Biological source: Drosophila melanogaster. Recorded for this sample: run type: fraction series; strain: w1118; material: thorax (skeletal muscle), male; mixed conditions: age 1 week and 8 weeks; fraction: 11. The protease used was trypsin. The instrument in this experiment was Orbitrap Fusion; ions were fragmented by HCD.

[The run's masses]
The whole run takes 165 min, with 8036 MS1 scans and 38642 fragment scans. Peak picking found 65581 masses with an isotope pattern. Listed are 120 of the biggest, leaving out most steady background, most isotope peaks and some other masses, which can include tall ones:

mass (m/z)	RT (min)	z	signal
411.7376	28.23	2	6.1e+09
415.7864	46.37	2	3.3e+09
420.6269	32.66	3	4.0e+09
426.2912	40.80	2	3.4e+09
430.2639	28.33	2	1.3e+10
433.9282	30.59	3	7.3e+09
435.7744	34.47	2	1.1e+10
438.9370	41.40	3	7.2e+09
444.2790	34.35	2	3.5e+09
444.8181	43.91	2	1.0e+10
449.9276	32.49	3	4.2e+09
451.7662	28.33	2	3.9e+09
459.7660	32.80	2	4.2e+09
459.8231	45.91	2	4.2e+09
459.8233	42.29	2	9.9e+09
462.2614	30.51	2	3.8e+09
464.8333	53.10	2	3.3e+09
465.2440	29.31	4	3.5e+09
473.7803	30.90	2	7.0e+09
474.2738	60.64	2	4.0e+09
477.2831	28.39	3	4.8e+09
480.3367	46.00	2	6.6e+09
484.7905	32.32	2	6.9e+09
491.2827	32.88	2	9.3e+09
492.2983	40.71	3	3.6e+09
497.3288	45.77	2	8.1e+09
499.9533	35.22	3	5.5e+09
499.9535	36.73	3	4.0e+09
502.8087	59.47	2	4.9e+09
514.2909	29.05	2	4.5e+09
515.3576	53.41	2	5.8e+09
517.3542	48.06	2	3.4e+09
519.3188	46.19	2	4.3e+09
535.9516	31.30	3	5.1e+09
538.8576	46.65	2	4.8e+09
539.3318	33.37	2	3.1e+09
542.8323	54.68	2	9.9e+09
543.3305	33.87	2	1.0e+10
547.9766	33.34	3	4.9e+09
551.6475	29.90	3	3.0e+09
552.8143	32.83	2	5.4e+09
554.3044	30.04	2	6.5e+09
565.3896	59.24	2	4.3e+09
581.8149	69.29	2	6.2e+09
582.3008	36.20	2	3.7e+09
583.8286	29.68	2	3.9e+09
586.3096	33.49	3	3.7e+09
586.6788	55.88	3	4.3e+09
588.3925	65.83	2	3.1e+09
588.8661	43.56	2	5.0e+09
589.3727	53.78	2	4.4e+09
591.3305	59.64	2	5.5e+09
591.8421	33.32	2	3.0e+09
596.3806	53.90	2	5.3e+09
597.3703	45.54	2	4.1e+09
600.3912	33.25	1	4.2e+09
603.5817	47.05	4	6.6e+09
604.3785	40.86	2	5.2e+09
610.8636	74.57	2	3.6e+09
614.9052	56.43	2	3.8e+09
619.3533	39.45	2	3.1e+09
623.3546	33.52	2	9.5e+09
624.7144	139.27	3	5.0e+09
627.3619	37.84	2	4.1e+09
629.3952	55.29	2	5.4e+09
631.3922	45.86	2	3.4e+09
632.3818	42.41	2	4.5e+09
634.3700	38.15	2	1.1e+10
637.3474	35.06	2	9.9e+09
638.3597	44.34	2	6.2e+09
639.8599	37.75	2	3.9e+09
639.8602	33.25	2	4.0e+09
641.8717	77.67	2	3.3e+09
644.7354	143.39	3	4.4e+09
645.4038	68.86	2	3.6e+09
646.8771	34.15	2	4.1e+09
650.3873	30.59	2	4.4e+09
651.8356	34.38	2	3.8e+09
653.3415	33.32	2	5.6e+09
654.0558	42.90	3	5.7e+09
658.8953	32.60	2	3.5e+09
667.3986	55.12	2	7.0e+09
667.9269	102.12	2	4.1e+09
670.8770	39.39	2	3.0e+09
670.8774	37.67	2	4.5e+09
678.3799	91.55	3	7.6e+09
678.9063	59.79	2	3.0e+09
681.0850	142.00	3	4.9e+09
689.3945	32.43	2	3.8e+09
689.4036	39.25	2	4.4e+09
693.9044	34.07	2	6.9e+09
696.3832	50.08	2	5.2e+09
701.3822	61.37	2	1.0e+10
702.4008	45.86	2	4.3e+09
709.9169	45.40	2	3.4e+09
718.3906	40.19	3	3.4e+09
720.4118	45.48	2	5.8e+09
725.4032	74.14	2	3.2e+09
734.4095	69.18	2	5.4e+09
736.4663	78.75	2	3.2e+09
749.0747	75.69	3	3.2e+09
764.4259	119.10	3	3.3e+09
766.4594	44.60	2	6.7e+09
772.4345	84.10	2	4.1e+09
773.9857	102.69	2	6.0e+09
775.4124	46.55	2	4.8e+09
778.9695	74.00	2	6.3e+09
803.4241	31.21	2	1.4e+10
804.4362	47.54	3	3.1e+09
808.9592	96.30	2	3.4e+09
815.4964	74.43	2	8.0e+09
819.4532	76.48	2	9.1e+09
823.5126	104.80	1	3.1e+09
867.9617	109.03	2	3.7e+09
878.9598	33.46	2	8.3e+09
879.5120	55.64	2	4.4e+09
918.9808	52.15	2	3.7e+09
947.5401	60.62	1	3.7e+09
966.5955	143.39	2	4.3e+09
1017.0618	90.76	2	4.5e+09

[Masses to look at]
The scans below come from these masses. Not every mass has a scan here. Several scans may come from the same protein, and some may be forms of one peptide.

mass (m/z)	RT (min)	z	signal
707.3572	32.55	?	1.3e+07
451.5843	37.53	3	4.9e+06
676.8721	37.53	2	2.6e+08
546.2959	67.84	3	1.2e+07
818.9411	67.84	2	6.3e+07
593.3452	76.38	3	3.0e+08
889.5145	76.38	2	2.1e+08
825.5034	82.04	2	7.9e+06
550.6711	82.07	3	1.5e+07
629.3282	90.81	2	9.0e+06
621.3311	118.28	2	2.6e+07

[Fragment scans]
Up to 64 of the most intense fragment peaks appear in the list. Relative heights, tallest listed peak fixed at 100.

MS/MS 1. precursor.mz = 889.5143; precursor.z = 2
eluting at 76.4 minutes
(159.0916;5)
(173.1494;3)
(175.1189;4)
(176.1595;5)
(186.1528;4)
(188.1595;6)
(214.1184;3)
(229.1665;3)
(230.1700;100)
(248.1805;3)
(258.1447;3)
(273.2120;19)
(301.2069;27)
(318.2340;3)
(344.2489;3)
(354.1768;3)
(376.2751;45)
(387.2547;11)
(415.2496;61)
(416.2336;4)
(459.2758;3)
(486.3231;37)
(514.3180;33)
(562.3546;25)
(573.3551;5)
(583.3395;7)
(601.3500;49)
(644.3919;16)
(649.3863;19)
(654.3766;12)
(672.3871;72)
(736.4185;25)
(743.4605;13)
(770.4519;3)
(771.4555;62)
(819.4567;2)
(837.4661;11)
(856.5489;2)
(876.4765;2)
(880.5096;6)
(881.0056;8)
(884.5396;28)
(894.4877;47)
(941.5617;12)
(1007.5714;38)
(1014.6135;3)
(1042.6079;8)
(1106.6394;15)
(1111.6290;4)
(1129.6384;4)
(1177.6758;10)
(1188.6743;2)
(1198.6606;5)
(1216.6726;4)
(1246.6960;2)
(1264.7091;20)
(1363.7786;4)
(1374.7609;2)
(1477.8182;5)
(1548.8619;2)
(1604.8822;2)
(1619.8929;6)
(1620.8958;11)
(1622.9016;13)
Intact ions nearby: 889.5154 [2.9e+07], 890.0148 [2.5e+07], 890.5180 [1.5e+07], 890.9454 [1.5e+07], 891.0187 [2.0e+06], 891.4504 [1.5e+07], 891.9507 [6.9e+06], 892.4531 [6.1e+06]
Interpretation: [+229.1629]-ANVSAVLGTSSWK[+229.1629]
Probability: 0.99
Matched peaks: 159.0916 [imm W], 214.1184 [int NV], 230.1700 [tag ion], 258.1447 [int VSA], 273.2120 [a1], 301.2069 [b1], 376.2751 [y1], 387.2547 [a2], 415.2496 [b2], 486.3231 [a3], 514.3180 [b3], 562.3546 [y2], 573.3551 [a4], 583.3395 [b4-H2O], 601.3500 [b4], 644.3919 [a5], 649.3863 [y3], 654.3766 [b5-H2O], 672.3871 [b5], 736.4185 [y4], 743.4605 [a6], 771.4555 [b6], 819.4567 [y5-H2O], 837.4661 [y5], 856.5489 [a7], 876.4765 [y6-H2O], 880.5096 [precursor-H2O^2+], 881.0056 [precursor-NH3^2+], 884.5396 [b7], 894.4877 [y6], 941.5617 [b8], 1007.5714 [y7], 1014.6135 [a9], 1042.6079 [b9], 1106.6394 [y8], 1111.6290 [b10-H2O], 1129.6384 [b10], 1177.6758 [y9], 1188.6743 [a11], 1198.6606 [b11-H2O], 1216.6726 [b11], 1246.6960 [y10-H2O], 1264.7091 [y10], 1363.7786 [y11], 1477.8182 [y12]

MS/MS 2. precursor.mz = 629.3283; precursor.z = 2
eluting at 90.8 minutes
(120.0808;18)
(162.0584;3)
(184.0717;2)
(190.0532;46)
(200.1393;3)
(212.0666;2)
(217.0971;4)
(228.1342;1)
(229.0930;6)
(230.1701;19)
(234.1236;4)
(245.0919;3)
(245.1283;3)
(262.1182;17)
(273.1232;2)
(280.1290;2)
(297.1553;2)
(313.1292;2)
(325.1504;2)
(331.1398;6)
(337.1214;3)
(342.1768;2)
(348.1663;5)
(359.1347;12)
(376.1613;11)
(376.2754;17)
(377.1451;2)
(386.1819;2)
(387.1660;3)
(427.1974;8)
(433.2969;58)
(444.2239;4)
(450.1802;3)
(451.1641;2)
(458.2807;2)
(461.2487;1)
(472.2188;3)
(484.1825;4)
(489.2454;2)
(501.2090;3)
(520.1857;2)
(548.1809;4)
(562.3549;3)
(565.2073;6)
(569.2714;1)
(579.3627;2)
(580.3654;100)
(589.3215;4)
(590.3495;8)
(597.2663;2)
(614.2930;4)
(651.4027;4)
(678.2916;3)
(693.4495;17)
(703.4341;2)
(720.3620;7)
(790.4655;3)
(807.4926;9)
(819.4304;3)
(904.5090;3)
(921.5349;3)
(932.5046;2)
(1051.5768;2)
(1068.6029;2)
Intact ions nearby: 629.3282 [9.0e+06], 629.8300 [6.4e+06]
Interpretation: [+42.0106]-M[+15.9949]FNNIFGK[+229.1629]
Probability: 0.99
Matched peaks: 120.0808 [imm F], 162.0584 [a1], 190.0532 [b1], 200.1393 [int NI-CO], 228.1342 [int NI], 229.0930 [int NN], 230.1701 [tag ion], 234.1236 [int FN-CO], 262.1182 [int FN], 273.1232 [b2-CH4SO], 337.1214 [b2], 342.1768 [int NNI], 376.1613 [int FNN], 376.2754 [y1], 387.1660 [b3-CH4SO], 433.2969 [y2], 451.1641 [b3], 489.2454 [int FNNI], 501.2090 [b4-CH4SO], 548.1809 [b4-NH3], 562.3549 [y3-H2O], 565.2073 [b4], 580.3654 [y3], 614.2930 [b5-CH4SO], 678.2916 [b5], 693.4495 [y4], 790.4655 [y5-NH3], 807.4926 [y5], 904.5090 [y6-NH3], 921.5349 [y6], 1051.5768 [y7-NH3], 1068.6029 [y7]

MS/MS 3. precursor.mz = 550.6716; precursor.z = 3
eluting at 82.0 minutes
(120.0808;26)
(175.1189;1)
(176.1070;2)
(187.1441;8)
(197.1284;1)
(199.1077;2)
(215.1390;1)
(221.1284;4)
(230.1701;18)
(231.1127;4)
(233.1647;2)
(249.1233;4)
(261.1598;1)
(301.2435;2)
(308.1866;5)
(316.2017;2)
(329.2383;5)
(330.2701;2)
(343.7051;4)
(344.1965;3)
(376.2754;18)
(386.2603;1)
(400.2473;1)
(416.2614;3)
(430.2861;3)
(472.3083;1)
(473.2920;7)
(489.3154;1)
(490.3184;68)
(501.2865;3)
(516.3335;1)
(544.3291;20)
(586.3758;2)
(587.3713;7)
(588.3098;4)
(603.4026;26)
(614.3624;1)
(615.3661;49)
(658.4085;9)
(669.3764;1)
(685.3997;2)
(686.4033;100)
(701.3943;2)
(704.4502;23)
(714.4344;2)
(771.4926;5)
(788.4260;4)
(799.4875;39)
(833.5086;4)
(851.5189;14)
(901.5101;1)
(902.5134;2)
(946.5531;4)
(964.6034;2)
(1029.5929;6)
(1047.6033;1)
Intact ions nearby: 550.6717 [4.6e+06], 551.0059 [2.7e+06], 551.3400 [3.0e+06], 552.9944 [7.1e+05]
Interpretation: [+229.1629]-VTNAAIFTINK[+229.1629]
Probability: 0.99
Matched peaks: 120.0808 [imm F], 187.1441 [int TI-CO], 197.1284 [int TI-H2O], 215.1390 [int TI], 221.1284 [int FT-CO], 230.1701 [tag ion], 231.1127 [int FT-H2O], 233.1647 [int IF-CO], 249.1233 [int FT], 261.1598 [int IF], 301.2435 [a1], 329.2383 [b1], 376.2754 [y1], 430.2861 [b2], 472.3083 [y2-H2O], 473.2920 [y2-NH3], 490.3184 [y2], 516.3335 [a3], 544.3291 [b3], 586.3758 [y3-NH3], 587.3713 [a4], 603.4026 [y3], 615.3661 [b4], 658.4085 [a5], 669.3764 [b5-NH3], 686.4033 [b5], 704.4502 [y4], 771.4926 [a6], 799.4875 [b6], 833.5086 [y5-H2O], 851.5189 [y5], 946.5531 [b7], 964.6034 [y6], 1029.5929 [b8-H2O], 1047.6033 [b8]

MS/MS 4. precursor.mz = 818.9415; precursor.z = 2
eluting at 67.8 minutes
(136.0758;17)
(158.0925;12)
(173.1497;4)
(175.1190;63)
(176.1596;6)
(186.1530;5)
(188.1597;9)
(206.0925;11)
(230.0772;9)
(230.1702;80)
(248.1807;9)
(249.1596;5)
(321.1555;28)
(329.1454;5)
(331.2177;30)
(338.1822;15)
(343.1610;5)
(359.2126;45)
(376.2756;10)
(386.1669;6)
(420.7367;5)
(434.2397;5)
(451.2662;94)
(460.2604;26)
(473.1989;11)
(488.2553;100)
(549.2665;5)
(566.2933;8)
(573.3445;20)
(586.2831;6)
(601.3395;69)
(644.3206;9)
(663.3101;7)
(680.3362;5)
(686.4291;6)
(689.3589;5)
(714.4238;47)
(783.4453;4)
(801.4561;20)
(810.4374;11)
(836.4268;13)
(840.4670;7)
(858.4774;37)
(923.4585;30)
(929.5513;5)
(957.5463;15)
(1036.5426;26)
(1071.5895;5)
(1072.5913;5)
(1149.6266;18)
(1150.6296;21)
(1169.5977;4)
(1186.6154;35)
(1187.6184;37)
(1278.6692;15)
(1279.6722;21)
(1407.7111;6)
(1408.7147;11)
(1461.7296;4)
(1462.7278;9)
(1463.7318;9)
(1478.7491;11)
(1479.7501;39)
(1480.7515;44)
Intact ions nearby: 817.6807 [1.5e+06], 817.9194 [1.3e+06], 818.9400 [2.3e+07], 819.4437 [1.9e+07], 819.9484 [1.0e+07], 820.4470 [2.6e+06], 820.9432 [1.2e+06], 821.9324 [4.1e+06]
Interpretation: [+229.1629]-EEIISGVNDIYR
Probability: 0.99
Matched peaks: 136.0758 [imm Y], 158.0925 [y1-NH3], 175.1190 [y1], 230.0772 [int ND], 230.1702 [tag ion], 321.1555 [y2-NH3], 329.1454 [int VND], 331.2177 [a1], 338.1822 [y2], 343.1610 [int NDI], 359.2126 [b1], 386.1669 [int GVND], 434.2397 [y3-NH3], 451.2662 [y3], 460.2604 [a2], 488.2553 [b2], 549.2665 [y4-NH3], 566.2933 [y4], 573.3445 [a3], 601.3395 [b3], 663.3101 [y5-NH3], 680.3362 [y5], 686.4291 [a4], 714.4238 [b4], 783.4453 [b5-H2O], 801.4561 [b5], 836.4268 [y7], 840.4670 [b6-H2O], 858.4774 [b6], 923.4585 [y8], 929.5513 [a7], 957.5463 [b7], 1036.5426 [y9], 1071.5895 [b8], 1072.5913 [b8 13C], 1149.6266 [y10], 1150.6296 [y10 13C], 1169.5977 [b9-NH3], 1186.6154 [b9], 1187.6184 [b9 13C], 1278.6692 [y11], 1279.6722 [y11 13C]

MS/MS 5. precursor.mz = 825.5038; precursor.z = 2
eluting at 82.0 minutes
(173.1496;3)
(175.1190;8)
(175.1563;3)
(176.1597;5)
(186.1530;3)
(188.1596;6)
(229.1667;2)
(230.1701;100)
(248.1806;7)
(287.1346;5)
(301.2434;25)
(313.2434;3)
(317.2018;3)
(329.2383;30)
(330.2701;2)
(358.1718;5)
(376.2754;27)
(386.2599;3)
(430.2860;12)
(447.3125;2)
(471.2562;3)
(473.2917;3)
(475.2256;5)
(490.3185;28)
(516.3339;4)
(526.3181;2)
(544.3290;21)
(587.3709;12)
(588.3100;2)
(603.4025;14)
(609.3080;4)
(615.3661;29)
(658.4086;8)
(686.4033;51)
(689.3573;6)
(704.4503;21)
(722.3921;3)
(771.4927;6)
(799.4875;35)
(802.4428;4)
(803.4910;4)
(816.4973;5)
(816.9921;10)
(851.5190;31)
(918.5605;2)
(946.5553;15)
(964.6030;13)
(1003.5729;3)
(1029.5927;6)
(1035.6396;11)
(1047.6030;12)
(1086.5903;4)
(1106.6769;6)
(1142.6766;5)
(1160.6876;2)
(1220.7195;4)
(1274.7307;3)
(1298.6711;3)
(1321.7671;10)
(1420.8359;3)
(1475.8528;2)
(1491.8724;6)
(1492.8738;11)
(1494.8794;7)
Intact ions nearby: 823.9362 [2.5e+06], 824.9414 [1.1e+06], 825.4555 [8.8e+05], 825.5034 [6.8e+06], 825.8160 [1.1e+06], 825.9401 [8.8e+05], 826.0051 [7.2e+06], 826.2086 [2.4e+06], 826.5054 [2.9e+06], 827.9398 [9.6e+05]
The same neutral mass as scan 3, in a different charge state and at about the same time. Recurring here: scan 3's b7, b8, y1, y2, y3, y4, y5 and y6.
Interpretation: [+229.1629]-VTNAAIFTINK[+229.1629]
Probability: 0.99
Matched peaks: 230.1701 [tag ion], 287.1346 [int TNA], 301.2434 [a1], 329.2383 [b1], 358.1718 [int TNAA], 376.2754 [y1], 430.2860 [b2], 473.2917 [y2-NH3], 490.3185 [y2], 516.3339 [a3], 526.3181 [b3-H2O], 544.3290 [b3], 587.3709 [a4], 603.4025 [y3], 615.3661 [b4], 658.4086 [a5], 686.4033 [b5], 704.4503 [y4], 771.4927 [a6], 799.4875 [b6], 816.4973 [precursor-H2O^2+], 816.9921 [precursor-NH3^2+], 851.5190 [y5], 918.5605 [a7], 946.5553 [b7], 964.6030 [y6], 1029.5927 [b8-H2O], 1035.6396 [y7], 1047.6030 [b8], 1106.6769 [y8], 1142.6766 [b9-H2O], 1160.6876 [b9], 1220.7195 [y9], 1274.7307 [b10], 1321.7671 [y10]

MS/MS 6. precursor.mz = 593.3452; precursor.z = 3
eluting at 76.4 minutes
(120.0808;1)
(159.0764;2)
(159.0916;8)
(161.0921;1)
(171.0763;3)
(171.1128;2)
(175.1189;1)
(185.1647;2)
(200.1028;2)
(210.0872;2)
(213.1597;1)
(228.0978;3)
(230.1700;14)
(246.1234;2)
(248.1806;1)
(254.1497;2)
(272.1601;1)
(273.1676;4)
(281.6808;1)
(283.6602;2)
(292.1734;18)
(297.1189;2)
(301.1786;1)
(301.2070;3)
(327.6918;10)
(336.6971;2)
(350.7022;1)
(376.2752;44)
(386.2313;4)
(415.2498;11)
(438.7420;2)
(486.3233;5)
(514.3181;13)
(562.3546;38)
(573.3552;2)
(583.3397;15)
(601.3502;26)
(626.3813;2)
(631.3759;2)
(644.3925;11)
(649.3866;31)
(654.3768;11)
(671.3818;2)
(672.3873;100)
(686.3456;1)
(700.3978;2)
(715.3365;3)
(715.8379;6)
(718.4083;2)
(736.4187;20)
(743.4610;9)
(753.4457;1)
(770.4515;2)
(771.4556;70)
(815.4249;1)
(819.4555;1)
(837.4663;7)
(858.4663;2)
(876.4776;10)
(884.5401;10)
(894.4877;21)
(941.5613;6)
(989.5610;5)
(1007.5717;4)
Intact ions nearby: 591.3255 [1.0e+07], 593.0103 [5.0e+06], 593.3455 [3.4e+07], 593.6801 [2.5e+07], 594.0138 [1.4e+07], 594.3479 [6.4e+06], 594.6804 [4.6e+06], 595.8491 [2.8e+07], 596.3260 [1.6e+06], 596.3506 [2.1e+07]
Same neutral mass as scan 1, in a different charge state and at about the same time. Recurring here: scan 1's b8, y1, y2, y3, y4, y5, y6 and y7.
Interpretation: [+229.1629]-ANVSAVLGTSSWK[+229.1629]
Probability: 0.99
Matched peaks: 159.0764 [int SA], 159.0916 [imm W], 171.1128 [int AV], 185.1647 [int VL-CO], 213.1597 [int VL], 230.1700 [tag ion], 254.1497 [int LGT-H2O], 272.1601 [int LGT], 273.1676 [y2-NH3^2+], 281.6808 [y2^2+], 301.2070 [b1], 376.2752 [y1], 415.2498 [b2], 438.7420 [y6-H2O^2+], 486.3233 [a3], 514.3181 [b3], 562.3546 [y2], 573.3552 [a4], 583.3397 [b4-H2O], 601.3502 [b4], 631.3759 [y3-H2O], 644.3925 [a5], 649.3866 [y3], 654.3768 [b5-H2O], 672.3873 [b5], 718.4083 [y4-H2O], 736.4187 [y4], 743.4610 [a6], 753.4457 [b6-H2O], 771.4556 [b6], 819.4555 [y5-H2O], 837.4663 [y5], 876.4776 [y6-H2O], 884.5401 [b7], 894.4877 [y6], 941.5613 [b8], 989.5610 [y7-H2O], 1007.5717 [y7]

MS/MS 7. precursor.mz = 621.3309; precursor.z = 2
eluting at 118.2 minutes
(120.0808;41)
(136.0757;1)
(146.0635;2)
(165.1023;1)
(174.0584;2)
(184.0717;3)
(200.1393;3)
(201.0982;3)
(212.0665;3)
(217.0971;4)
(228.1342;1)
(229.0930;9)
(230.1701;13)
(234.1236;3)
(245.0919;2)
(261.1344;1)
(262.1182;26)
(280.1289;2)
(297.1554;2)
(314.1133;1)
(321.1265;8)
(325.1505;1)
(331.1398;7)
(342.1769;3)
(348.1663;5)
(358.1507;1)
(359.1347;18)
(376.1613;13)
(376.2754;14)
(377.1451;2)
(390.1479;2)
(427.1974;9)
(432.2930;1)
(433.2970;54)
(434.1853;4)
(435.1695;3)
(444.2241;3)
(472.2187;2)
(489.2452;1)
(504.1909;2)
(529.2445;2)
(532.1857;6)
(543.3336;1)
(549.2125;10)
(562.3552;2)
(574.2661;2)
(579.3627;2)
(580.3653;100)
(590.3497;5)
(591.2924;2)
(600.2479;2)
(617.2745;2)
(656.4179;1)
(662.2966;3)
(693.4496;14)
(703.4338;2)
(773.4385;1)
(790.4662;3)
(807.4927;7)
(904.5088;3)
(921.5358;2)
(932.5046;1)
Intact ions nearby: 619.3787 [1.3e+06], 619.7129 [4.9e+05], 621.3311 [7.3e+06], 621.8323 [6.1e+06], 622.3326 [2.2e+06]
Relative to scan 2, the neutral mass is about 15.99 Da lighter. Shared peaks include scan 2's y1, y2, y3, y4, y5 and y6. Shifted by that mass: that scan's b1 to 174.0584, b2 to 321.1265, b3 to 435.1695, b4 to 549.2125, b5 to 662.2966.
Interpretation: [+42.0106]-MFNNIFGK[+229.1629]
Probability: 0.99
Matched peaks: 120.0808 [imm F], 146.0635 [a1], 174.0584 [b1], 200.1393 [int NI-CO], 201.0982 [int NN-CO], 228.1342 [int NI], 229.0930 [int NN], 230.1701 [tag ion], 234.1236 [int FN-CO], 262.1182 [int FN], 321.1265 [b2], 342.1769 [int NNI], 376.1613 [int FNN], 376.2754 [y1], 433.2970 [y2], 435.1695 [b3], 489.2452 [int FNNI], 532.1857 [b4-NH3], 549.2125 [b4], 562.3552 [y3-H2O], 580.3653 [y3], 662.2966 [b5], 693.4496 [y4], 790.4662 [y5-NH3], 807.4927 [y5], 904.5088 [y6-NH3], 921.5358 [y6]

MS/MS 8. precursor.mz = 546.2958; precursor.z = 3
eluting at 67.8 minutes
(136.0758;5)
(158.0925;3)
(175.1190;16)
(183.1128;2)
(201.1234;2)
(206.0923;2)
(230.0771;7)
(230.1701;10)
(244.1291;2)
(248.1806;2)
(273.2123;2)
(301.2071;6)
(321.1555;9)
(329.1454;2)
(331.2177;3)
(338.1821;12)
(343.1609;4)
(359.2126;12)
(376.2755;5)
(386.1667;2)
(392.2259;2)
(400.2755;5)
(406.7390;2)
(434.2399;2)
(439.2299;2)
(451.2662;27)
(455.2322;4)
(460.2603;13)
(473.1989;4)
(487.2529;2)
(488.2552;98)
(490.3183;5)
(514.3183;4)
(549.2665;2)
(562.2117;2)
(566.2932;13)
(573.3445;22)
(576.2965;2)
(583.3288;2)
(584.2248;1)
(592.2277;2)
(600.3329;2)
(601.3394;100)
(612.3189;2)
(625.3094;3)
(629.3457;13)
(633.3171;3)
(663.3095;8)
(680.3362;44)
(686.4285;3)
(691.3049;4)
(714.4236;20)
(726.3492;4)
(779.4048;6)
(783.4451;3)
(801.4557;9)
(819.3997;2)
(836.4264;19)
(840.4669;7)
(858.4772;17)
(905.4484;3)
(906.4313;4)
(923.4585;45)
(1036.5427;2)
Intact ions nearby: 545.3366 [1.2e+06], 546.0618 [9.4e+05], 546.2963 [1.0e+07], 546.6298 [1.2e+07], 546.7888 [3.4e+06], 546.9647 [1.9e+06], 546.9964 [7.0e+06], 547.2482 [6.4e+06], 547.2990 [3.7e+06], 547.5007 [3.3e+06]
The same neutral mass as scan 4, at another charge and at about the same time. Shared peaks include that scan's y1, y2, y3, y4, y5, y7, y8 and y9.
Interpretation: [+229.1629]-EEIISGVNDIYR
Probability: 0.99
Matched peaks: 136.0758 [imm Y], 158.0925 [y1-NH3], 175.1190 [y1], 183.1128 [int IS-H2O], 201.1234 [int IS], 230.0771 [int ND], 230.1701 [tag ion], 244.1291 [int SGV], 321.1555 [y2-NH3], 329.1454 [int VND], 331.2177 [a1], 338.1821 [y2], 343.1609 [int NDI], 359.2126 [b1], 386.1667 [int GVND], 434.2399 [y3-NH3], 451.2662 [y3], 460.2603 [a2], 488.2552 [b2], 549.2665 [y4-NH3], 566.2932 [y4], 573.3445 [a3], 583.3288 [b3-H2O], 601.3394 [b3], 663.3095 [y5-NH3], 680.3362 [y5], 686.4285 [a4], 714.4236 [b4], 779.4048 [y6], 783.4451 [b5-H2O], 801.4557 [b5], 819.3997 [y7-NH3], 836.4264 [y7], 840.4669 [b6-H2O], 858.4772 [b6], 905.4484 [y8-H2O], 906.4313 [y8-NH3], 923.4585 [y8], 1036.5427 [y9]

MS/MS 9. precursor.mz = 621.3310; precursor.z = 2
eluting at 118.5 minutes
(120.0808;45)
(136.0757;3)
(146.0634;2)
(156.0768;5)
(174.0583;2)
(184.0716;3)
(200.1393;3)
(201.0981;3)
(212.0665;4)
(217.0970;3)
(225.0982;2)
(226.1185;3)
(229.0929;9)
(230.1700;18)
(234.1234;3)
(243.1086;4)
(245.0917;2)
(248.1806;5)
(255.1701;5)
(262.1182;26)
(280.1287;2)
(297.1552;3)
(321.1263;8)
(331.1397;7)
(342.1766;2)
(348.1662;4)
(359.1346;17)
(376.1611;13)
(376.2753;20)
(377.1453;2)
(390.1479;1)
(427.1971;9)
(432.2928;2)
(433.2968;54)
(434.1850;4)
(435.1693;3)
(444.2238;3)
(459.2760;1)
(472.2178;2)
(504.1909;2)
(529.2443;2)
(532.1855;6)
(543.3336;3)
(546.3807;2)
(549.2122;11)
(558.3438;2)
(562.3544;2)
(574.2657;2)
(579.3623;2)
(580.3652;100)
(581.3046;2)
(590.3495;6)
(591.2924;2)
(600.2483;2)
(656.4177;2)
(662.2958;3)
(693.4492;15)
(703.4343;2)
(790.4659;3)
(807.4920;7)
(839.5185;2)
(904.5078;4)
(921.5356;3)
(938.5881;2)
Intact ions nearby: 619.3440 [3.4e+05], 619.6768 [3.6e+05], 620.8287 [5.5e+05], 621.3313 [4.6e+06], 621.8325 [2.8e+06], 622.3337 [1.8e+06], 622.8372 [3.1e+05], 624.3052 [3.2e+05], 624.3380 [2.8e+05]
The same precursor as scan 7 and at about the same time. Shared peaks include scan 7's b4, b5, y1, y2, y3, y4, y5 and y6.
Interpretation: [+42.0106]-MFNNIFGK[+229.1629]
Probability: 0.99
Matched peaks: 120.0808 [imm F], 146.0634 [a1], 174.0583 [b1], 201.0981 [int NN-CO], 229.0929 [int NN], 230.1700 [tag ion], 234.1234 [int FN-CO], 262.1182 [int FN], 321.1263 [b2], 342.1766 [int NNI], 376.1611 [int FNN], 376.2753 [y1], 433.2968 [y2], 435.1693 [b3], 532.1855 [b4-NH3], 549.2122 [b4], 562.3544 [y3-H2O], 580.3652 [y3], 662.2958 [b5], 693.4492 [y4], 790.4659 [y5-NH3], 807.4920 [y5], 904.5078 [y6-NH3], 921.5356 [y6]

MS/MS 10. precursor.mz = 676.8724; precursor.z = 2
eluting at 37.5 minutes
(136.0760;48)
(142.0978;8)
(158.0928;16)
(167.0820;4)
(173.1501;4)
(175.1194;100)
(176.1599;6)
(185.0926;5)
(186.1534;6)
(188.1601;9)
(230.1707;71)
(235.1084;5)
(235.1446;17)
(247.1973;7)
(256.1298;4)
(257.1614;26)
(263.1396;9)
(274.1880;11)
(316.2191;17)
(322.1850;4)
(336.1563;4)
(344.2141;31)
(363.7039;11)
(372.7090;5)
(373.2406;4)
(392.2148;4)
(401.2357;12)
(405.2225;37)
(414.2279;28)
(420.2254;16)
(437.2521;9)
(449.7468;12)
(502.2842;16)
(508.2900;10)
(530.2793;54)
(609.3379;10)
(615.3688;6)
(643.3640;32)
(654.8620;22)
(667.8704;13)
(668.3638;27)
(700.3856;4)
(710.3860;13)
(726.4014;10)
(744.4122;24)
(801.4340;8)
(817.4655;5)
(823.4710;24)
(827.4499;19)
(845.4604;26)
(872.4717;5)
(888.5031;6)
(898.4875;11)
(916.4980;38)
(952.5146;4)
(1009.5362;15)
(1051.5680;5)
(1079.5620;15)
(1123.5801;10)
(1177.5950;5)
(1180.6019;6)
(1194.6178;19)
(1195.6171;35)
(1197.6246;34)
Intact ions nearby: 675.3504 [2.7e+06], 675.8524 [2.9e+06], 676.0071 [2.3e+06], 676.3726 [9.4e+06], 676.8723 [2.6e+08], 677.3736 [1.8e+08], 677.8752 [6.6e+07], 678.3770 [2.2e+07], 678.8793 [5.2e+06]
Interpretation: [+229.1629]-NGELTTAYVR
Probability: 0.99
Matched peaks: 136.0760 [imm Y], 158.0928 [y1-NH3], 175.1194 [y1], 230.1707 [tag ion], 235.1084 [int AY], 235.1446 [int YV-CO], 257.1614 [y2-NH3], 263.1396 [int YV], 274.1880 [y2], 316.2191 [a1], 336.1563 [int TAY], 344.2141 [b1], 373.2406 [a2], 401.2357 [b2], 420.2254 [y3-NH3], 437.2521 [y3], 502.2842 [a3], 508.2900 [y4], 530.2793 [b3], 609.3379 [y5], 615.3688 [a4], 643.3640 [b4], 667.8704 [precursor-H2O^2+], 668.3638 [precursor-NH3^2+], 710.3860 [y6], 726.4014 [b5-H2O], 744.4122 [b5], 817.4655 [a6], 823.4710 [y7], 827.4499 [b6-H2O], 845.4604 [b6], 888.5031 [a7], 898.4875 [b7-H2O], 916.4980 [b7], 952.5146 [y8], 1009.5362 [y9], 1051.5680 [a8], 1079.5620 [b8]

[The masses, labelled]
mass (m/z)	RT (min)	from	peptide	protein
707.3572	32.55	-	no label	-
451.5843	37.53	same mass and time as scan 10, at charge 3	[+229.1629]-NGELTTAYVR	Calx
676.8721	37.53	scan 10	[+229.1629]-NGELTTAYVR	Calx
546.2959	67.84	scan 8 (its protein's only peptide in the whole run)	[+229.1629]-EEIISGVNDIYR	jar (rests on one peptide)
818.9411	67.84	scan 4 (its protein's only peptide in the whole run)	[+229.1629]-EEIISGVNDIYR	jar (rests on one peptide)
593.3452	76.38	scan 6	[+229.1629]-ANVSAVLGTSSWK[+229.1629]	Calx
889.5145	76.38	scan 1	[+229.1629]-ANVSAVLGTSSWK[+229.1629]	Calx
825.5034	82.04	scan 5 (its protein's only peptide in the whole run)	[+229.1629]-VTNAAIFTINK[+229.1629]	Polr2J (rests on one peptide)
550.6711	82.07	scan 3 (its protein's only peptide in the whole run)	[+229.1629]-VTNAAIFTINK[+229.1629]	Polr2J (rests on one peptide)
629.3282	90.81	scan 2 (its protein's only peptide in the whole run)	[+42.0106]-M[+15.9949]FNNIFGK[+229.1629]	CHMP2B (rests on one peptide)
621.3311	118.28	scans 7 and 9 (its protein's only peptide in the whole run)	[+42.0106]-MFNNIFGK[+229.1629]	CHMP2B (rests on one peptide)

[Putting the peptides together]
- Scans 1, 6 and 10: 2 peptides of Sodium/calcium exchanger Calx (Calx, Q9VDG5). These scans cover residues 682-691 and 709-721 of its 950 residues.